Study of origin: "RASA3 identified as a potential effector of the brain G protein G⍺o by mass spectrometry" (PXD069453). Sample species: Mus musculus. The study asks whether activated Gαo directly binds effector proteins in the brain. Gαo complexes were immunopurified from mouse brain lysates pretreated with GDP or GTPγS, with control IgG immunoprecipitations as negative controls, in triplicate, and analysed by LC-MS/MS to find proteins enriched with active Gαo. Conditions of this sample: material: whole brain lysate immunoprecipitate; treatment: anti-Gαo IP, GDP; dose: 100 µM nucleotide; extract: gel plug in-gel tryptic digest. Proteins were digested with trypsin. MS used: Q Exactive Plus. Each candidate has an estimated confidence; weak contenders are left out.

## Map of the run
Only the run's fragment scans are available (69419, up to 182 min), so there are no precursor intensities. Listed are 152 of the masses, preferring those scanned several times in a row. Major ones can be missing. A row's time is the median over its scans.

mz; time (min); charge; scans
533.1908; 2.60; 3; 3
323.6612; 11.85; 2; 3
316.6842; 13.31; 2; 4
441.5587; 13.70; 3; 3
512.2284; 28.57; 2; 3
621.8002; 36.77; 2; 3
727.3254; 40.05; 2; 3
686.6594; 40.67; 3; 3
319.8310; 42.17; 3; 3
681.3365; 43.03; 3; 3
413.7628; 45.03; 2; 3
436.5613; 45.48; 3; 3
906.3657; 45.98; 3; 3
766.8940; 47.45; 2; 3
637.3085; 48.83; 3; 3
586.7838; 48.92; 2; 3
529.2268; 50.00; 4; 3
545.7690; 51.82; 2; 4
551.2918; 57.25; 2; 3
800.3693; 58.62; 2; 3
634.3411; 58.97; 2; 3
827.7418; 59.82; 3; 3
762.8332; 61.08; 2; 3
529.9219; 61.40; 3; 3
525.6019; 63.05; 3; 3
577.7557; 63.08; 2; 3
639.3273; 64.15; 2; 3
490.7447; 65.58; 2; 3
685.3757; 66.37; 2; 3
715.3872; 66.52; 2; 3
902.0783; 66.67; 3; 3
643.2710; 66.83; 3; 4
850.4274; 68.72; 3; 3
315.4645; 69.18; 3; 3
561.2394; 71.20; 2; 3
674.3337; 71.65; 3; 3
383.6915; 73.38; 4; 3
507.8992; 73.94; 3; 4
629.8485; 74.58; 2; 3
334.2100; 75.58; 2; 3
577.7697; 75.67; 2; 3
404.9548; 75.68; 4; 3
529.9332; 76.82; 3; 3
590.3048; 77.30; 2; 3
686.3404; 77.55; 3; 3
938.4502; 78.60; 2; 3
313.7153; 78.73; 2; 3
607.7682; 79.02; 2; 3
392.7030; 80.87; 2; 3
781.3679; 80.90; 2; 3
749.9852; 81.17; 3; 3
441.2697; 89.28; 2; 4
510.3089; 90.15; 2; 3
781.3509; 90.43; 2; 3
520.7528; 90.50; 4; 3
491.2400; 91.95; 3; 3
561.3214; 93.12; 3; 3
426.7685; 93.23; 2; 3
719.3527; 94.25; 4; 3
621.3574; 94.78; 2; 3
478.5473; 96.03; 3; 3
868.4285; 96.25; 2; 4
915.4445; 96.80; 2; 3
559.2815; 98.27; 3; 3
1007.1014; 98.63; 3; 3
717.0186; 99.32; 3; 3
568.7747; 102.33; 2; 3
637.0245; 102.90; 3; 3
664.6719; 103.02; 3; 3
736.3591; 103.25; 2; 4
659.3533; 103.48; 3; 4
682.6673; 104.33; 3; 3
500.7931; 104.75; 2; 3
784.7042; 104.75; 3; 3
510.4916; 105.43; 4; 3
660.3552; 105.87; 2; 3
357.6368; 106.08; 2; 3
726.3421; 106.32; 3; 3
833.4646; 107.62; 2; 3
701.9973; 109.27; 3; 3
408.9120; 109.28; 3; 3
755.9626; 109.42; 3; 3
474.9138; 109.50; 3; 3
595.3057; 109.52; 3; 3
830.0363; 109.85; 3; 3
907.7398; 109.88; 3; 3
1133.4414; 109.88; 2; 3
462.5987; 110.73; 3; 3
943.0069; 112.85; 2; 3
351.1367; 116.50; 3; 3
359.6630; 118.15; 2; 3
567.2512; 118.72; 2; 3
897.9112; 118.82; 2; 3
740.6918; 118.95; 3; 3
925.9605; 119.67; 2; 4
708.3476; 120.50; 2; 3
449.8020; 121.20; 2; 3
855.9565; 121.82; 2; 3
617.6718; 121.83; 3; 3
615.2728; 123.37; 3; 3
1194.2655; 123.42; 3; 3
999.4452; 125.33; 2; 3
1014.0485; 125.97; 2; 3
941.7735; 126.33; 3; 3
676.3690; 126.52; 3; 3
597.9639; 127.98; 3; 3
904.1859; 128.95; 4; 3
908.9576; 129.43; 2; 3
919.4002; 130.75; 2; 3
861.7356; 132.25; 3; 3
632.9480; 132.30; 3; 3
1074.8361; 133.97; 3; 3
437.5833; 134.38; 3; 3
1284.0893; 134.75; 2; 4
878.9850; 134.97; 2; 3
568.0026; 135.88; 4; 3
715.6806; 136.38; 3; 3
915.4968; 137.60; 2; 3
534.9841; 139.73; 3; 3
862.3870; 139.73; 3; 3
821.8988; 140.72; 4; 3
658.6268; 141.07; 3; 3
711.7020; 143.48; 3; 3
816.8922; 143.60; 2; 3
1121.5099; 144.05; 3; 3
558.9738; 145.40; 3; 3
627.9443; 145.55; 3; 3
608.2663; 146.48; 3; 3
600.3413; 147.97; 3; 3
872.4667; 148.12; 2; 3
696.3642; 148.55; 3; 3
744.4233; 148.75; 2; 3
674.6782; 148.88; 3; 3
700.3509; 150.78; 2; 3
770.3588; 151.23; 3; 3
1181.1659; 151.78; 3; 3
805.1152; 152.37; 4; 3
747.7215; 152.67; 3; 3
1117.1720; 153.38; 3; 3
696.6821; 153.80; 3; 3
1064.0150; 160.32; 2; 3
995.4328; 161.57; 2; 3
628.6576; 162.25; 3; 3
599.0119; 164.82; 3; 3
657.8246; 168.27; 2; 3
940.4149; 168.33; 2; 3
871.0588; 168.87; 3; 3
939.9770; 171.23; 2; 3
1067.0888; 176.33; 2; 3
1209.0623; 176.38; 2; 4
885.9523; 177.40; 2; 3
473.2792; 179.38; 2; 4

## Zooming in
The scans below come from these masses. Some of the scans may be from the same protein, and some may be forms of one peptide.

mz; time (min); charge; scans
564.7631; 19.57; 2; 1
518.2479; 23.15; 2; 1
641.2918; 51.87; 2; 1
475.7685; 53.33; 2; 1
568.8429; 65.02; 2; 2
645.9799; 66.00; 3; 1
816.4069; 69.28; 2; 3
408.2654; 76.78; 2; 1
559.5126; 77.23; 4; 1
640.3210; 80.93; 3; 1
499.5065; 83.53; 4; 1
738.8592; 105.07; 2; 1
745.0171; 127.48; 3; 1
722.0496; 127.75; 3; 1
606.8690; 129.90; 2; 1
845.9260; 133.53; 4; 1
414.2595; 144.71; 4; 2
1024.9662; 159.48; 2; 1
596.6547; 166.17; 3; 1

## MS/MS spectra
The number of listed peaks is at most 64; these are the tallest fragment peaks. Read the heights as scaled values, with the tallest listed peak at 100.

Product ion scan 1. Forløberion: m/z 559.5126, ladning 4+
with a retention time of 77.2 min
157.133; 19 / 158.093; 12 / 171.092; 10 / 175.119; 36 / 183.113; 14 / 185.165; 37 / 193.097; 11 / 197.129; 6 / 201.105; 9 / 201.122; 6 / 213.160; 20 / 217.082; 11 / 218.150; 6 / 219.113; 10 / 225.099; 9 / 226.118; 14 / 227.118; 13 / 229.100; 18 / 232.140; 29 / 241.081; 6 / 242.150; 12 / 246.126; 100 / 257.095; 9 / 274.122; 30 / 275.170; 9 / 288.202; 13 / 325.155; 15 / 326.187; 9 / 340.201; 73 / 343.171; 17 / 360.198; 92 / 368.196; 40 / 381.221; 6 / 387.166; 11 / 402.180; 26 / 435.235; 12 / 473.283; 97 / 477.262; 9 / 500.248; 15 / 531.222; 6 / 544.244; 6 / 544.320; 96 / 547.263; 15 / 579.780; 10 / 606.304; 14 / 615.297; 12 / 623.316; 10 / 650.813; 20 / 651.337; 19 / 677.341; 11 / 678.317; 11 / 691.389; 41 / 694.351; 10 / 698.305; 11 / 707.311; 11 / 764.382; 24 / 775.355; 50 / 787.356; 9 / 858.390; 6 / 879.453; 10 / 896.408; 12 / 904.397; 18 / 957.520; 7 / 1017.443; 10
Top candidate: C(+57.02)LQEAENKHSESMFALQGR (99%)
Assigned peaks: 175.119 -> y1; 232.140 -> y2; 360.198 -> y3; 473.283 -> y4; 544.320 -> y5; 691.389 -> y6; 274.122 -> b2; 402.180 -> b3; 531.222 -> b4; 707.311 -> b12^2+; 158.093 -> y1-NH3; 343.171 -> y3-NH3; 698.305 -> b12-H2O^2+; 246.126 -> a2; 217.082 -> int. SE; 219.113 -> int. FA; 225.099 -> int. HS; 242.150 -> int. LQ

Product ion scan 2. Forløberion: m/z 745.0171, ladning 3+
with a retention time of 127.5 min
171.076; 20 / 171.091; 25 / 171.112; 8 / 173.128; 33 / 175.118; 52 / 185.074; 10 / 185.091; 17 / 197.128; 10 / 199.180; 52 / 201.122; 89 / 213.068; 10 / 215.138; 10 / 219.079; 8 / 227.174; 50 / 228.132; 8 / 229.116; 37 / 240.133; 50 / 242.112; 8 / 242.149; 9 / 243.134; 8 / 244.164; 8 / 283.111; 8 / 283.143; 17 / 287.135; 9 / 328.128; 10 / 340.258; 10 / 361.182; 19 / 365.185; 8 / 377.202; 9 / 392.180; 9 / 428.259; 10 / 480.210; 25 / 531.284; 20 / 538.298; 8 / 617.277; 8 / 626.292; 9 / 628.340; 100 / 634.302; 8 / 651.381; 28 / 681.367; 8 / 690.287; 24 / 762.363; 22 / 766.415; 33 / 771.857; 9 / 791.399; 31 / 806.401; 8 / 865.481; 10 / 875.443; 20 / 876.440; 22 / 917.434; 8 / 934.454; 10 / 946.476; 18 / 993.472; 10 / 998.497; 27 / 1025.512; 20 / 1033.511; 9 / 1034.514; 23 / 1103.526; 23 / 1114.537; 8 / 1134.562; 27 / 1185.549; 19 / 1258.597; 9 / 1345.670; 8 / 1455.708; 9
Top candidate: SIGSSGTTPPYC(+57.02)C(+57.02)VDLYSLR (90%)
Assigned peaks: 175.118 -> y1; 538.298 -> y4; 651.381 -> y5; 766.415 -> y6; 865.481 -> y7; 1025.512 -> y8; 1185.549 -> y9; 771.857 -> y12^2+; 201.122 -> b2; 240.133 -> b3-H2O; 173.128 -> a2; 392.180 -> int. DLY

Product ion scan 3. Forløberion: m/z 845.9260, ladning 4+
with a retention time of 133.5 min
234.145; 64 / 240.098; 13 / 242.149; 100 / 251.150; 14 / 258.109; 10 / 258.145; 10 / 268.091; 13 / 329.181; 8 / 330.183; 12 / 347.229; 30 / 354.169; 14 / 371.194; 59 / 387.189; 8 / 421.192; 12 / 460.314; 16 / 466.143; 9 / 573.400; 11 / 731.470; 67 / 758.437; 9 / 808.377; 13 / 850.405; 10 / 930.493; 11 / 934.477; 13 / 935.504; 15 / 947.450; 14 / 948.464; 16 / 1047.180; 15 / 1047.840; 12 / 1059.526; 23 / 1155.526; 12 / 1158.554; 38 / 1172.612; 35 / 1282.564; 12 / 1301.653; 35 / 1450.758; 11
Top candidate: IQELEAQMGVMREELGHKELEGDVAALQEK (90%)
Assigned peaks: 758.437 -> y7; 930.493 -> y9; 1059.526 -> y10; 1172.612 -> y11; 1301.653 -> y12; 1047.180 -> y28^3+; 242.149 -> b2; 371.194 -> b3; 258.145 -> y2-H2O; 387.189 -> y3-NH3; 240.098 -> int. QE-H2O; 258.109 -> int. QE

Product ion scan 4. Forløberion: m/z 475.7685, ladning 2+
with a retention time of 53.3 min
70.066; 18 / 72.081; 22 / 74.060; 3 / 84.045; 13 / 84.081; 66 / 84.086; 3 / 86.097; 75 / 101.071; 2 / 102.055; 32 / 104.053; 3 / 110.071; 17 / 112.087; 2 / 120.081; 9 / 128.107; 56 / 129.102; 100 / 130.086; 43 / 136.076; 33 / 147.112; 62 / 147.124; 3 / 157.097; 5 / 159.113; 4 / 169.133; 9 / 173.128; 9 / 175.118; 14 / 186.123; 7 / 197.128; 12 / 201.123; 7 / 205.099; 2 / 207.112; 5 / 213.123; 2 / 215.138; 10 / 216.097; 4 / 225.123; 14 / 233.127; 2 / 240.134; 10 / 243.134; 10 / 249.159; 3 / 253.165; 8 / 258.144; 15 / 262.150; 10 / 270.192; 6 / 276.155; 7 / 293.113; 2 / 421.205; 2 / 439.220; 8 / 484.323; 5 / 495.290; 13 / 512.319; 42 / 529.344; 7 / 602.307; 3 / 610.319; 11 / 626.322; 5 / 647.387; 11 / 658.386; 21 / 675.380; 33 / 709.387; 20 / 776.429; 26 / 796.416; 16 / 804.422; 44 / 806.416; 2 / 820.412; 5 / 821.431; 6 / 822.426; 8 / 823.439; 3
Top candidate: IRLEYEK (90%)
Assigned peaks: 147.112 -> y1; 276.155 -> y2; 439.220 -> y3; 270.192 -> b2; 512.319 -> b4; 675.380 -> b5; 804.422 -> b6; 129.102 -> y1-H2O; 130.086 -> y1-NH3; 258.144 -> y2-H2O; 421.205 -> y3-H2O; 820.412 -> y6-NH3; 253.165 -> b2-NH3; 495.290 -> b4-NH3; 484.323 -> a4; 647.387 -> a5; 776.429 -> a6; 84.045 -> E-H2O immonium; 84.081 -> K-NH3 immonium; 86.097 -> L/I immonium; 102.055 -> E immonium; 112.087 -> R-NH3 immonium; 136.076 -> Y immonium

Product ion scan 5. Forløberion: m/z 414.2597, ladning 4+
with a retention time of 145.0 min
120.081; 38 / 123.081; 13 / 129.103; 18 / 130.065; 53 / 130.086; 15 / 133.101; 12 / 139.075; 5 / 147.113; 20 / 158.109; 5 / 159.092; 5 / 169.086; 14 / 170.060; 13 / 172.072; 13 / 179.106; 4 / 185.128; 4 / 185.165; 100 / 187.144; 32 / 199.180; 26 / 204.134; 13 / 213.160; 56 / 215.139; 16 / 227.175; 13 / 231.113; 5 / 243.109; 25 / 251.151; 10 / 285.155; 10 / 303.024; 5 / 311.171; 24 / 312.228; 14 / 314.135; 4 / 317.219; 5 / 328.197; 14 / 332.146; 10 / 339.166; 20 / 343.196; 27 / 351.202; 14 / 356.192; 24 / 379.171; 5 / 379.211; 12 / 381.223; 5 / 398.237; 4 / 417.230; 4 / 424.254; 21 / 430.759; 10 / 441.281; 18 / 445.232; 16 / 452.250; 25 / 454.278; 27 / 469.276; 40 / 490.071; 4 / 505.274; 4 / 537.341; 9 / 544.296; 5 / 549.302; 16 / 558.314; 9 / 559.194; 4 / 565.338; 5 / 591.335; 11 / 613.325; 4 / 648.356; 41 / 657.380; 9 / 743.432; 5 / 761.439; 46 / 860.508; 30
Top candidate: LLGNAIVIVLGHHLGK (99%)
Assigned peaks: 147.113 -> y1; 204.134 -> y2; 317.219 -> y3; 454.278 -> y4; 591.335 -> y5; 648.356 -> y6; 761.439 -> y7; 381.223 -> y7^2+; 860.508 -> y8; 430.759 -> y8^2+; 227.175 -> b2; 398.237 -> b4; 469.276 -> b5; 129.103 -> y1-H2O; 130.086 -> y1-NH3; 452.250 -> b5-NH3; 565.338 -> b6-NH3; 199.180 -> a2; 441.281 -> a5; 243.109 -> int. GNA; 285.155 -> int. LGN; 312.228 -> int. VIV; 332.146 -> int. GHH; 356.192 -> int. LGNA; 445.232 -> int. LGHH

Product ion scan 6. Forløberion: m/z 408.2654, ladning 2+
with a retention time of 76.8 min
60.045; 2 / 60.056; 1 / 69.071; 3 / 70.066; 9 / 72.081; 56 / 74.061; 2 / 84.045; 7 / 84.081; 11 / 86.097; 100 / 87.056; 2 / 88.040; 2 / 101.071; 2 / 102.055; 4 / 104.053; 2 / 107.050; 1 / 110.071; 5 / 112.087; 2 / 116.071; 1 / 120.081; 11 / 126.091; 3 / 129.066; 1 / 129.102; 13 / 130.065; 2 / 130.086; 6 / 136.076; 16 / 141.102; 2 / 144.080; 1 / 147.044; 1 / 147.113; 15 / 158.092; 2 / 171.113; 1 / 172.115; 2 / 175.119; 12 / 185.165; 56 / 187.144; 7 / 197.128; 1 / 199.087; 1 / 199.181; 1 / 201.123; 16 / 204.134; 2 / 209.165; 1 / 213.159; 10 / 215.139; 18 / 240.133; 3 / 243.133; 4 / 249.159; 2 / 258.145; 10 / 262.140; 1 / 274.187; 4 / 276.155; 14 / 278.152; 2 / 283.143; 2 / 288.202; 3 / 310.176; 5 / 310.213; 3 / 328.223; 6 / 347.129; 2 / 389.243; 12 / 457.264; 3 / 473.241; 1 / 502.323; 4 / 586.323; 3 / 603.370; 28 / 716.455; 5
Top candidate: VITLIEK (70%) or VLTLIEK (25%)
The sequence fits with Ile and with Leu.
Assigned peaks under the best match: 147.113 -> y1; 276.155 -> y2; 389.243 -> y3; 502.323 -> y4; 603.370 -> y5; 716.455 -> y6; 213.159 -> b2; 129.102 -> y1-H2O; 130.086 -> y1-NH3; 258.145 -> y2-H2O; 185.165 -> a2; 187.144 -> int. IT-CO; 197.128 -> int. IT-H2O; 215.139 -> int. IT; 243.133 -> int. IE; 310.213 -> int. ITL-H2O; 328.223 -> int. ITL; 457.264 -> int. TLIE; 72.081 -> V immonium; 74.061 -> T immonium; 84.045 -> E-H2O immonium; 84.081 -> K-NH3 immonium; 86.097 -> L/I immonium; 102.055 -> E immonium

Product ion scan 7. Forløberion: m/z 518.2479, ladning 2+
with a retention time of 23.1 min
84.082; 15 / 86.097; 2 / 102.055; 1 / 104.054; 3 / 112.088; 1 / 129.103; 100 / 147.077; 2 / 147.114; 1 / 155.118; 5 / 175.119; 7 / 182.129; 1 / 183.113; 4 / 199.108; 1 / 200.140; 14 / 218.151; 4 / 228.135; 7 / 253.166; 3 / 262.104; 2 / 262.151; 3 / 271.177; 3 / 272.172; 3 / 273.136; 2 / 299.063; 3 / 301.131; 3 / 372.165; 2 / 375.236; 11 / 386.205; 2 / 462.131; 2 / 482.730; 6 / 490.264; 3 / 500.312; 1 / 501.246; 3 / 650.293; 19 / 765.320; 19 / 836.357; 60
Top candidate: AKADC(+57.02)DISR (99%)
Assigned peaks: 175.119 -> y1; 262.151 -> y2; 375.236 -> y3; 490.264 -> y4; 650.293 -> y5; 765.320 -> y6; 836.357 -> y7; 482.730 -> y8^2+; 200.140 -> b2; 271.177 -> b3; 386.205 -> b4; 182.129 -> b2-H2O; 183.113 -> b2-NH3; 253.166 -> b3-H2O; 462.131 -> int. ADC(+57.02)D; 84.082 -> K-NH3 immonium; 86.097 -> L/I immonium; 112.088 -> R-NH3 immonium

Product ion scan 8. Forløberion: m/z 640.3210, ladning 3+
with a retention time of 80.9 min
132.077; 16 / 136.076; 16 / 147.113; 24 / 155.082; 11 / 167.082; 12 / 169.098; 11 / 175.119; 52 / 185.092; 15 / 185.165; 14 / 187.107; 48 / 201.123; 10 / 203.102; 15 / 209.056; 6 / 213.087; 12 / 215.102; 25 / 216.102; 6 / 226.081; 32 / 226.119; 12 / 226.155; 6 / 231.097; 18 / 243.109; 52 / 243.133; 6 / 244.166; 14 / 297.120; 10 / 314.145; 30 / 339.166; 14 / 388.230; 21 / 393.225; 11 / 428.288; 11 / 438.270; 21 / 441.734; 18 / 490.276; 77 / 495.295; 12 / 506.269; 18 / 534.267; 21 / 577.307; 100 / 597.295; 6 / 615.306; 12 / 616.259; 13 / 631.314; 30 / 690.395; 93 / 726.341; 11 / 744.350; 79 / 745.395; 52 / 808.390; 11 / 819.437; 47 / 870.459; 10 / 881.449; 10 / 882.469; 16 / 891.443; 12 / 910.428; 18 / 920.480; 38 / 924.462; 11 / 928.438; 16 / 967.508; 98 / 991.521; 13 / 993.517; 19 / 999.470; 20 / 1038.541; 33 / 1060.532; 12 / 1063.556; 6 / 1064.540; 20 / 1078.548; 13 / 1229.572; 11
Top candidate: KPGSSASEPSATELSPAFR (99%)
Assigned peaks: 175.119 -> y1; 393.225 -> y3; 490.276 -> y4; 577.307 -> y5; 690.395 -> y6; 819.437 -> y7; 920.480 -> y8; 991.521 -> y9; 1078.548 -> y10; 226.155 -> b2; 615.306 -> b7; 744.350 -> b8; 928.438 -> b10; 999.470 -> b11; 1229.572 -> b13; 1060.532 -> y10-H2O; 597.295 -> b7-H2O; 726.341 -> b8-H2O; 910.428 -> b10-H2O; 155.082 -> int. PG; 167.082 -> int. PS-H2O; 169.098 -> int. PA; 185.092 -> int. PS; 201.123 -> int. LS; 203.102 -> int. TE-CO; 213.087 -> int. TE-H2O; 231.097 -> int. TE; 243.133 -> int. EL

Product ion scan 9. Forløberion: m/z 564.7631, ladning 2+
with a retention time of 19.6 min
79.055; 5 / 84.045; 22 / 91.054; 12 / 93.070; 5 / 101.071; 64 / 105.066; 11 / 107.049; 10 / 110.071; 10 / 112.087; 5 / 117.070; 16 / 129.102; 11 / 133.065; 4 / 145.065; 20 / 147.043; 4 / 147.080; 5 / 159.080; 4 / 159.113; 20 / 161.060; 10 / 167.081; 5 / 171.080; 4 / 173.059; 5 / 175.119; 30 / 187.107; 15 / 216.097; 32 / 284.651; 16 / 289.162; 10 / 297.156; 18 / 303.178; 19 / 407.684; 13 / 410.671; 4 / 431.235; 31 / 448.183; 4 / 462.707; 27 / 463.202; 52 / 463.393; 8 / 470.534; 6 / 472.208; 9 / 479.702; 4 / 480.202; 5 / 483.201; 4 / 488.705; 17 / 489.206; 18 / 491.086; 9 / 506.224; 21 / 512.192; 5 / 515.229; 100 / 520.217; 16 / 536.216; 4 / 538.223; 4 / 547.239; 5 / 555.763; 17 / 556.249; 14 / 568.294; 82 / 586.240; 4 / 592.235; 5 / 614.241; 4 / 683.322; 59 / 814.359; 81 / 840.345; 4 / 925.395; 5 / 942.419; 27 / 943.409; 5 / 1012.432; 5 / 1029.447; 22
Top candidate: VSQMDHQQR (99%)
Assigned peaks: 175.119 -> y1; 303.178 -> y2; 431.235 -> y3; 568.294 -> y4; 284.651 -> y4^2+; 683.322 -> y5; 814.359 -> y6; 407.684 -> y6^2+; 942.419 -> y7; 1029.447 -> y8; 515.229 -> y8^2+; 187.107 -> b2; 925.395 -> y7-NH3; 462.707 -> y7-H2O^2+; 463.202 -> y7-NH3^2+; 1012.432 -> y8-NH3; 506.224 -> y8-H2O^2+; 297.156 -> b3-H2O; 159.113 -> a2; 555.763 -> p-H2O^2+; 556.249 -> p-NH3^2+; 216.097 -> int. SQ; 512.192 -> int. QMDH; 84.045 -> Q-NH3 immonium; 101.071 -> Q immonium; 110.071 -> H immonium; 112.087 -> R-NH3 immonium

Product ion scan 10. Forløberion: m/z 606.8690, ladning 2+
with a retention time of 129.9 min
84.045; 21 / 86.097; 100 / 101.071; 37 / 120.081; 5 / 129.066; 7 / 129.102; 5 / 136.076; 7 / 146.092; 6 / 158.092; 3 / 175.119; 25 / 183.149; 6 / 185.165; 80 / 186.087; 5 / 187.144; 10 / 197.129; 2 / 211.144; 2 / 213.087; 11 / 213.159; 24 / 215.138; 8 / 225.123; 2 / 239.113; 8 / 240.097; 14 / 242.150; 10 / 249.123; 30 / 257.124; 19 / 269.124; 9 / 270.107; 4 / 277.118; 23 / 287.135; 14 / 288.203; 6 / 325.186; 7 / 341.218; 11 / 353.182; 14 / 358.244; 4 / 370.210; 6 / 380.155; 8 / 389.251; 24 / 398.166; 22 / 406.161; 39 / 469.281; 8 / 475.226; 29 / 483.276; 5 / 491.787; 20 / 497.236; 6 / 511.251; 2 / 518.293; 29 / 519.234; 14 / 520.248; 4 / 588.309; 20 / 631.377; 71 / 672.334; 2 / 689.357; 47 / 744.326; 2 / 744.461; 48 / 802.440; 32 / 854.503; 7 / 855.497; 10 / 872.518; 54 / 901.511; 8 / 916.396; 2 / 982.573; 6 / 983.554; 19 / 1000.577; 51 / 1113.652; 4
Top candidate: VIQQILETLR (99%)
Assigned peaks: 175.119 -> y1; 288.203 -> y2; 389.251 -> y3; 518.293 -> y4; 631.377 -> y5; 744.461 -> y6; 872.518 -> y7; 1000.577 -> y8; 1113.652 -> y9; 213.159 -> b2; 341.218 -> b3; 469.281 -> b4; 158.092 -> y1-NH3; 854.503 -> y7-H2O; 855.497 -> y7-NH3; 982.573 -> y8-H2O; 983.554 -> y8-NH3; 491.787 -> y8-H2O^2+; 185.165 -> a2; 187.144 -> int. TL-CO; 197.129 -> int. TL-H2O; 215.138 -> int. TL; 242.150 -> int. IQ; 257.124 -> int. QQ; 370.210 -> int. IQQ; 84.045 -> E-H2O immonium; 86.097 -> L/I immonium; 101.071 -> Q immonium

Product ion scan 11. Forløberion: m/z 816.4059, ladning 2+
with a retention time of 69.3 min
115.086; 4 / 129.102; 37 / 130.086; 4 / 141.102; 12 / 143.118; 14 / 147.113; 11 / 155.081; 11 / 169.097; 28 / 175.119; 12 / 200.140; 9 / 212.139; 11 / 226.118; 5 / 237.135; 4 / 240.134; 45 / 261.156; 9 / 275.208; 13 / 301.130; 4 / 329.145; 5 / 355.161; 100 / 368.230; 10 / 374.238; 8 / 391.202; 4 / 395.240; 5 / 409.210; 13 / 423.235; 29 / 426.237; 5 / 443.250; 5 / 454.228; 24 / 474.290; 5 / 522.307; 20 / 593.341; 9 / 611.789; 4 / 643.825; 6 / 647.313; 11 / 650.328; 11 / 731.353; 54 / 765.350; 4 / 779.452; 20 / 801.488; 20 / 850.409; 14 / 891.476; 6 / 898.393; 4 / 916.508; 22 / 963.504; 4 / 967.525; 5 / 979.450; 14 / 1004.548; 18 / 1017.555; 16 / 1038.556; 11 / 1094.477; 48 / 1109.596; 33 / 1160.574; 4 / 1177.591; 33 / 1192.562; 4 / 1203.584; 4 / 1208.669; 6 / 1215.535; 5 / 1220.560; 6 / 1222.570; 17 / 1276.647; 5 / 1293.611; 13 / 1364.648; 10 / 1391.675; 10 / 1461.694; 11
Top candidate: AVPAAKDEAESMSGLR (99%)
Assigned peaks: 175.119 -> y1; 650.328 -> y6; 850.409 -> y8; 979.450 -> y9; 1094.477 -> y10; 1222.570 -> y11; 611.789 -> y11^2+; 1293.611 -> y12; 647.313 -> y12^2+; 1364.648 -> y13; 1461.694 -> y14; 731.353 -> y14^2+; 143.118 -> a2; 240.134 -> int. PAA; 368.230 -> int. PAAK

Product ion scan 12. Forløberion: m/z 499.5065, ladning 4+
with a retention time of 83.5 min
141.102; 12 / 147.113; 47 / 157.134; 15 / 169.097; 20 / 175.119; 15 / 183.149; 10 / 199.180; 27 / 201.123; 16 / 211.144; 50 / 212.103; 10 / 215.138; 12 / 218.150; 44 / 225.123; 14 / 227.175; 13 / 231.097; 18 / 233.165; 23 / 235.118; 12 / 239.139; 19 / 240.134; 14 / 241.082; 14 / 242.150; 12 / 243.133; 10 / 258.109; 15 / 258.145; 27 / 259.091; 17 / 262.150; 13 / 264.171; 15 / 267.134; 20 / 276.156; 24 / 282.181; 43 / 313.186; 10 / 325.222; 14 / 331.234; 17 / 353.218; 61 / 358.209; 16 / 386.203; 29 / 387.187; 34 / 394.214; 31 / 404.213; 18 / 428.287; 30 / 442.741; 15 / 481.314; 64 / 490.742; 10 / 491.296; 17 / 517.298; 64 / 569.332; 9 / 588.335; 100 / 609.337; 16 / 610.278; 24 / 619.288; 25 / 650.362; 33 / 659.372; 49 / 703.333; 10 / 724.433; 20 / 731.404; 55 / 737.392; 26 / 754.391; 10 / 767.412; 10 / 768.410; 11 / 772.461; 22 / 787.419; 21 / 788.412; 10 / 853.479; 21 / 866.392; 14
Top candidate: EELGHKELEGDVAALQEK (90%)
Assigned peaks: 147.113 -> y1; 276.156 -> y2; 404.213 -> y3; 517.298 -> y4; 588.335 -> y5; 659.372 -> y6; 259.091 -> b2; 619.288 -> b11^2+; 258.145 -> y2-H2O; 386.203 -> y3-H2O; 387.187 -> y3-NH3; 241.082 -> b2-H2O; 610.278 -> b11-H2O^2+; 231.097 -> a2; 242.150 -> int. VAA; 313.186 -> int. ALQ

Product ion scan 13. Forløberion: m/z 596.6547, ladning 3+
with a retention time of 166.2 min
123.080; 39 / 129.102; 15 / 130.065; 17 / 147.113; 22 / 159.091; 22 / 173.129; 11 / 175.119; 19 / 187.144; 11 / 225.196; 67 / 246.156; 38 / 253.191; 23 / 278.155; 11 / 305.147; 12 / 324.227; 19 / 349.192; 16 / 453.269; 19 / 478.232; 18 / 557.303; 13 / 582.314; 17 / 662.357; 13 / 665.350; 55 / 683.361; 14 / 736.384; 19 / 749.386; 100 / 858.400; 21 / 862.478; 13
Top candidate: (+26.02)-LLAEETAATISAIEAMK (90%)
Assigned peaks: 147.113 -> y1; 278.155 -> y2; 349.192 -> y3; 478.232 -> y4; 662.357 -> y6; 749.386 -> y7; 862.478 -> y8; 253.191 -> b2; 324.227 -> b3; 453.269 -> b4; 582.314 -> b5; 683.361 -> b6; 129.102 -> y1-H2O; 665.350 -> b6-H2O; 736.384 -> b7-H2O; 225.196 -> a2

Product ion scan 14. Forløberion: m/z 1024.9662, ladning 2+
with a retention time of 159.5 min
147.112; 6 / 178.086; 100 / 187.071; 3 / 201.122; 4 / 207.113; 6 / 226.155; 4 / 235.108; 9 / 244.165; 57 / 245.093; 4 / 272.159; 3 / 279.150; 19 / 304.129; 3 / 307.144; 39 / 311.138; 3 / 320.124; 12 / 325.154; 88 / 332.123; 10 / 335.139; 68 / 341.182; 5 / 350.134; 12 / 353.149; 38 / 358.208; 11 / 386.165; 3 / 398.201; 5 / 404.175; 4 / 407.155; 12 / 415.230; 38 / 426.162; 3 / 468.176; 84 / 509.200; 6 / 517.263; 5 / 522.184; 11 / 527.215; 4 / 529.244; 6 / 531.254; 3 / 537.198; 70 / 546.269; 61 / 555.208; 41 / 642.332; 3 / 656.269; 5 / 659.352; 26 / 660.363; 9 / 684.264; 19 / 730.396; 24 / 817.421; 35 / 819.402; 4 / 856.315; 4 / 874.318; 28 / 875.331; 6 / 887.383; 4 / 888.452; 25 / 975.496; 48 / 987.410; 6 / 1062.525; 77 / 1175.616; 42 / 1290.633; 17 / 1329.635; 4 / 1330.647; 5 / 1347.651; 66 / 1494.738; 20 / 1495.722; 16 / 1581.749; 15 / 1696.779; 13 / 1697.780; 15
Top candidate: (+42.01)-YFDSFGDLSSASAIMGNPK (85%) or another sequence or form (15%)
Assigned peaks: 147.112 -> y1; 244.165 -> y2; 358.208 -> y3; 415.230 -> y4; 546.269 -> y5; 659.352 -> y6; 730.396 -> y7; 817.421 -> y8; 888.452 -> y9; 975.496 -> y10; 1062.525 -> y11; 1175.616 -> y12; 1290.633 -> y13; 1347.651 -> y14; 1494.738 -> y15; 1581.749 -> y16; 1696.779 -> y17; 353.149 -> b2; 468.176 -> b3; 555.208 -> b4; 874.318 -> b7; 987.410 -> b8; 226.155 -> y2-H2O; 341.182 -> y3-NH3; 398.201 -> y4-NH3; 529.244 -> y5-NH3; 642.332 -> y6-NH3; 1329.635 -> y14-H2O; 335.139 -> b2-H2O; 537.198 -> b4-H2O; 684.264 -> b5-H2O; 856.315 -> b7-H2O; 178.086 -> a1; 325.154 -> a2; 527.215 -> a4; 201.122 -> int. LS; 207.113 -> int. SF-CO; 235.108 -> int. SF; 272.159 -> int. SAI; 320.124 -> int. FGD; 332.123 -> int. FDS-H2O; 350.134 -> int. FDS; 407.155 -> int. DSFG; 1330.647 -> y14-H2O M+1; 1697.780 -> y17 M+1

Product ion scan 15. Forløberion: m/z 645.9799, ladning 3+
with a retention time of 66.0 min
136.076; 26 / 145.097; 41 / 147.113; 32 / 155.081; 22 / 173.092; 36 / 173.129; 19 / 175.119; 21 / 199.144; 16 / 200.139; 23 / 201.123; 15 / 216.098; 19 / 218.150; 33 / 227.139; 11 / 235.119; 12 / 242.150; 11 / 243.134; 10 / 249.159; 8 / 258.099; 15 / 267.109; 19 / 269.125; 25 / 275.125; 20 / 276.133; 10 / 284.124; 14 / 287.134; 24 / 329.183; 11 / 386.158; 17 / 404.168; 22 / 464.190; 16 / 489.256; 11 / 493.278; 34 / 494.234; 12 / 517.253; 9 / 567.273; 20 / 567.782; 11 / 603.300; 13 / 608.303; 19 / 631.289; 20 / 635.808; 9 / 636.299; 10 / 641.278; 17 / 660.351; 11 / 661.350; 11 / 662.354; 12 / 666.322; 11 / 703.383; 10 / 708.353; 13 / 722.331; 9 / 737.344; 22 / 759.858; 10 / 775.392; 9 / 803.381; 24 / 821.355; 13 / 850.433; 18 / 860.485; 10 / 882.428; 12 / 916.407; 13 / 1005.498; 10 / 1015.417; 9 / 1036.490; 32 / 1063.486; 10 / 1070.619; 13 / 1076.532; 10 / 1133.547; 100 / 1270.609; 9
Top candidate: ATNIEHHPGELEDFQAK (99%)
Assigned peaks: 147.113 -> y1; 218.150 -> y2; 493.278 -> y4; 608.303 -> y5; 737.344 -> y6; 850.433 -> y7; 1036.490 -> y9; 1133.547 -> y10; 567.273 -> y10^2+; 1270.609 -> y11; 635.808 -> y11^2+; 882.428 -> y15^2+; 173.092 -> b2; 287.134 -> b3; 666.322 -> b6; 803.381 -> b7; 722.331 -> b13^2+; 200.139 -> y2-H2O; 201.123 -> y2-NH3; 329.183 -> y3-NH3; 759.858 -> y13-H2O^2+; 155.081 -> b2-H2O; 269.125 -> b3-H2O; 145.097 -> a2; 216.098 -> int. TN; 235.119 -> int. HP; 243.134 -> int. IE; 267.109 -> int. EH; 275.125 -> int. HH; 276.133 -> int. FQ; 284.124 -> int. PGE; 386.158 -> int. EHH-H2O; 404.168 -> int. EHH; 494.234 -> int. NIEH; 517.253 -> int. IEHH; 641.278 -> int. PGELED

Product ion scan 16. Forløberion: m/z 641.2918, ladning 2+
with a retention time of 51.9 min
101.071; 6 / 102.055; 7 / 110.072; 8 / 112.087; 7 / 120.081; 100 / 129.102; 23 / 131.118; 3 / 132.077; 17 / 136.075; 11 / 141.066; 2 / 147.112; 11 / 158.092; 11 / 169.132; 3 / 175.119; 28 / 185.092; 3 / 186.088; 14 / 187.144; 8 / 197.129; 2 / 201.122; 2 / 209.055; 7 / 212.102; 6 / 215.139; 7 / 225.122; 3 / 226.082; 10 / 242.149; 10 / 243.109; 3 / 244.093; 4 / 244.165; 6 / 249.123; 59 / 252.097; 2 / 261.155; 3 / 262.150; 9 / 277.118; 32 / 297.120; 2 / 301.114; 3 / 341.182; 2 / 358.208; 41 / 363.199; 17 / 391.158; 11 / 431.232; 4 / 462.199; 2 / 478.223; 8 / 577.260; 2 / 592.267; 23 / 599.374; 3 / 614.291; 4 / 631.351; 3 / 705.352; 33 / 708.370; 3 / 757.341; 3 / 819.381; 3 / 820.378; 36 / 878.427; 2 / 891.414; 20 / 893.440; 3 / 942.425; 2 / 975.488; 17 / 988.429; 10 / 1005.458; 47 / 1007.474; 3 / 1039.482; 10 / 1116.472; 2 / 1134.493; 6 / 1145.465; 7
Top candidate: FENADLNDTSR (99%)
Assigned peaks: 175.119 -> y1; 262.150 -> y2; 363.199 -> y3; 478.223 -> y4; 592.267 -> y5; 705.352 -> y6; 820.378 -> y7; 891.414 -> y8; 1005.458 -> y9; 1134.493 -> y10; 277.118 -> b2; 391.158 -> b3; 462.199 -> b4; 158.092 -> y1-NH3; 988.429 -> y9-NH3; 249.123 -> a2; 186.088 -> int. NA; 226.082 -> int. EN-H2O; 244.093 -> int. EN; 301.114 -> int. NAD; 102.055 -> E immonium; 112.087 -> R-NH3 immonium; 120.081 -> F immonium

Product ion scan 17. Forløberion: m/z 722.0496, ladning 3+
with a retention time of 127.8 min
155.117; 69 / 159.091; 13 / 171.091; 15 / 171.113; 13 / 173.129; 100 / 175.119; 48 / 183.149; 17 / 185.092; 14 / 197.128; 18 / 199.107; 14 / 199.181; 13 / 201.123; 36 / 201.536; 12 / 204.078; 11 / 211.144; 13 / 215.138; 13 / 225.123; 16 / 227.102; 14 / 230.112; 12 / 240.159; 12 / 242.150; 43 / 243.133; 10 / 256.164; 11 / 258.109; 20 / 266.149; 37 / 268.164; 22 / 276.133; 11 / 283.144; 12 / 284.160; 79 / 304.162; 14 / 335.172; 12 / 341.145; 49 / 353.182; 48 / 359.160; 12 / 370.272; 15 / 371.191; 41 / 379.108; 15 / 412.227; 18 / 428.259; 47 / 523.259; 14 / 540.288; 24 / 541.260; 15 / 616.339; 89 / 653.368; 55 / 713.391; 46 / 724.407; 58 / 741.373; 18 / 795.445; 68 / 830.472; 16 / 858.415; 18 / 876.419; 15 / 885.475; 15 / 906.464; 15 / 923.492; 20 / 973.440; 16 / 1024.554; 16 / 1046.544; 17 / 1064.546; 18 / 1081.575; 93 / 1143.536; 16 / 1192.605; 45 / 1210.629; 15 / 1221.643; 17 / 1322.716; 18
Top candidate: (+42.01)-LQSIQETLQGTQAALQQHK (85%) or another sequence or form (15%)
Assigned peaks: 412.227 -> y3; 540.288 -> y4; 653.368 -> y5; 724.407 -> y6; 795.445 -> y7; 923.492 -> y8; 1024.554 -> y9; 1081.575 -> y10; 1322.716 -> y12; 284.160 -> b2; 371.191 -> b3; 741.373 -> b6; 523.259 -> y4-NH3; 906.464 -> y8-NH3; 1064.546 -> y10-NH3; 1192.605 -> y11-NH3; 266.149 -> b2-H2O; 353.182 -> b3-H2O; 256.164 -> a2

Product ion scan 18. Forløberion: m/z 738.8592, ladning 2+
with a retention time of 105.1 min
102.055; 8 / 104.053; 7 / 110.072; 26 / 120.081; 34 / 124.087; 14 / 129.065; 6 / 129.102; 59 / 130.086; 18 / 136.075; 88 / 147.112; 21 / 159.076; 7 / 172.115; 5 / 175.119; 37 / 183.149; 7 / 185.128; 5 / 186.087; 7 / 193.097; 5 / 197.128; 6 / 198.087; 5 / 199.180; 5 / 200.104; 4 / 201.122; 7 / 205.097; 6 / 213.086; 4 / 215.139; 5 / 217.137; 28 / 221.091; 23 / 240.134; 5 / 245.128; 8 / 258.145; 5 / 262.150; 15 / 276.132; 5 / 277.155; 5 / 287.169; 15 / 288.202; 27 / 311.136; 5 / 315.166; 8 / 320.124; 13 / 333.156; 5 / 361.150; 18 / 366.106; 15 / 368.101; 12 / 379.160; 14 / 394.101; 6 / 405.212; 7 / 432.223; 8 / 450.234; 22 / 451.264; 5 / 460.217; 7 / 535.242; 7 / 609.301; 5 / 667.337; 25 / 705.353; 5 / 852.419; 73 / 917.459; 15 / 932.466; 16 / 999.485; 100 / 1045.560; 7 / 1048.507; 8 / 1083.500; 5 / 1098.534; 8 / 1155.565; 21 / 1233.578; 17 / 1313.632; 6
Top candidate: YGTGVFGQSEYLR (99%)
Assigned peaks: 175.119 -> y1; 288.202 -> y2; 451.264 -> y3; 667.337 -> y5; 852.419 -> y7; 999.485 -> y8; 1155.565 -> y10; 1313.632 -> y12; 221.091 -> b2; 379.160 -> b4; 361.150 -> b4-H2O; 460.217 -> b5-H2O; 193.097 -> a2; 159.076 -> int. GT; 186.087 -> int. GQ; 205.097 -> int. FG; 240.134 -> int. TGV-H2O; 258.145 -> int. TGV; 277.155 -> int. YL; 315.166 -> int. GTGV; 333.156 -> int. FGQ; 405.212 -> int. TGVF; 432.223 -> int. VFGQ; 102.055 -> E immonium; 120.081 -> F immonium; 136.075 -> Y immonium

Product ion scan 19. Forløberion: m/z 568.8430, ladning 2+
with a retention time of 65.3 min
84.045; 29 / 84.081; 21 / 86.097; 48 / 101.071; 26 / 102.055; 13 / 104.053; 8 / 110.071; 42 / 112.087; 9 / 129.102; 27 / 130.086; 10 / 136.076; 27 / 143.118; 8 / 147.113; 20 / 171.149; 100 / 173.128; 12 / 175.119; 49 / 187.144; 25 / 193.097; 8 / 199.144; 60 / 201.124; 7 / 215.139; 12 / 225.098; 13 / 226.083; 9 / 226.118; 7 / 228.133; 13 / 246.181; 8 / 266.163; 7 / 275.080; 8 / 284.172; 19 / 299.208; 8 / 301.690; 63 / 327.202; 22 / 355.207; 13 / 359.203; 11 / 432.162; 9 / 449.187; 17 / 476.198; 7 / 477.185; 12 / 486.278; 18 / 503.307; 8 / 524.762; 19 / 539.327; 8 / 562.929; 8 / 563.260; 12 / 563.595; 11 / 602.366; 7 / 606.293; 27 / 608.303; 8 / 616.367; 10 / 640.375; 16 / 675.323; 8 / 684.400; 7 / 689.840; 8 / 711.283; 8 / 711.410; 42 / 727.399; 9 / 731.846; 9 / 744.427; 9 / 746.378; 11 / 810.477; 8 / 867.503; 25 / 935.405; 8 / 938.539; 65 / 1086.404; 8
Top candidate: VVAGVATALAHK (99%)
Assigned peaks: 147.113 -> y1; 284.172 -> y2; 355.207 -> y3; 539.327 -> y5; 640.375 -> y6; 711.410 -> y7; 810.477 -> y8; 867.503 -> y9; 938.539 -> y10; 199.144 -> b2; 327.202 -> b4; 129.102 -> y1-H2O; 130.086 -> y1-NH3; 266.163 -> y2-H2O; 171.149 -> a2; 299.208 -> a4; 228.133 -> int. VAG; 84.081 -> K-NH3 immonium; 86.097 -> L/I immonium; 110.071 -> H immonium

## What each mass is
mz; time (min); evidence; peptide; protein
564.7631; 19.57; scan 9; VSQMDHQQR; Mprip
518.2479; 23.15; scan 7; AKADC(+57.02)DISR; Mprip
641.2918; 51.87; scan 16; FENADLNDTSR; Bcas3
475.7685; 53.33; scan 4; IRLEYEK; Mprip
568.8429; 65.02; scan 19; VVAGVATALAHK; Hbb-b2 (or a close relative)
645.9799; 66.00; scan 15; ATNIEHHPGELEDFQAK; Mprip
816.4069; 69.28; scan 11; AVPAAKDEAESMSGLR; Mprip
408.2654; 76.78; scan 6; VITLIEK (I or L uncertain); Mprip
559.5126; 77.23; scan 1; C(+57.02)LQEAENKHSESMFALQGR; Mprip
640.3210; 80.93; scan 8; KPGSSASEPSATELSPAFR; Prr36
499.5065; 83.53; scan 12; EELGHKELEGDVAALQEK; Mprip
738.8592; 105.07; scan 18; YGTGVFGQSEYLR; Protein C1orf43 homolog (Q8R092)
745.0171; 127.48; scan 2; SIGSSGTTPPYC(+57.02)C(+57.02)VDLYSLR; Bcas3
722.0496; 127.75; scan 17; (+42.01)-LQSIQETLQGTQAALQQHK; Mprip
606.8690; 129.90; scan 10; VIQQILETLR; Mprip
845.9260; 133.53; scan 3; IQELEAQMGVMREELGHKELEGDVAALQEK; Mprip
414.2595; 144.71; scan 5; LLGNAIVIVLGHHLGK; Hbb-b2 (or a close relative)
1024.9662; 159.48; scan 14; (+42.01)-YFDSFGDLSSASAIMGNPK; Hbb-b2 (or a close relative)
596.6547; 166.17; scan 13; (+26.02)-LLAEETAATISAIEAMK; Mprip

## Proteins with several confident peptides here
- Scans 1, 3, 4, 6, 7, 9, 10, 11, 12, 13, 15 and 17: 12 peptides of Myosin phosphatase Rho-interacting protein (Mprip, Q5SWZ5). These scans cover residues 1295-1311, 1529-1547, 1565-1574, 1697-1703, 1748-1754, 1763-1790, 1896-1911, 1914-1943, 1991-2007 and 2184-2192 of its 2269 residues.
- Scans 2 and 16: 2 peptides of BCAS3 microtubule associated cell migration factor (Bcas3, Q8CCN5). These scans cover residues 65-75 and 154-173 of its 928 residues.
- Scans 5, 14 and 19: 3 peptides of Hemoglobin subunit beta-2 (Hbb-b2, P02089). These scans cover residues 42-60, 106-121 and 134-145 of its 147 residues. 1 of the peptides could also come from a close relative.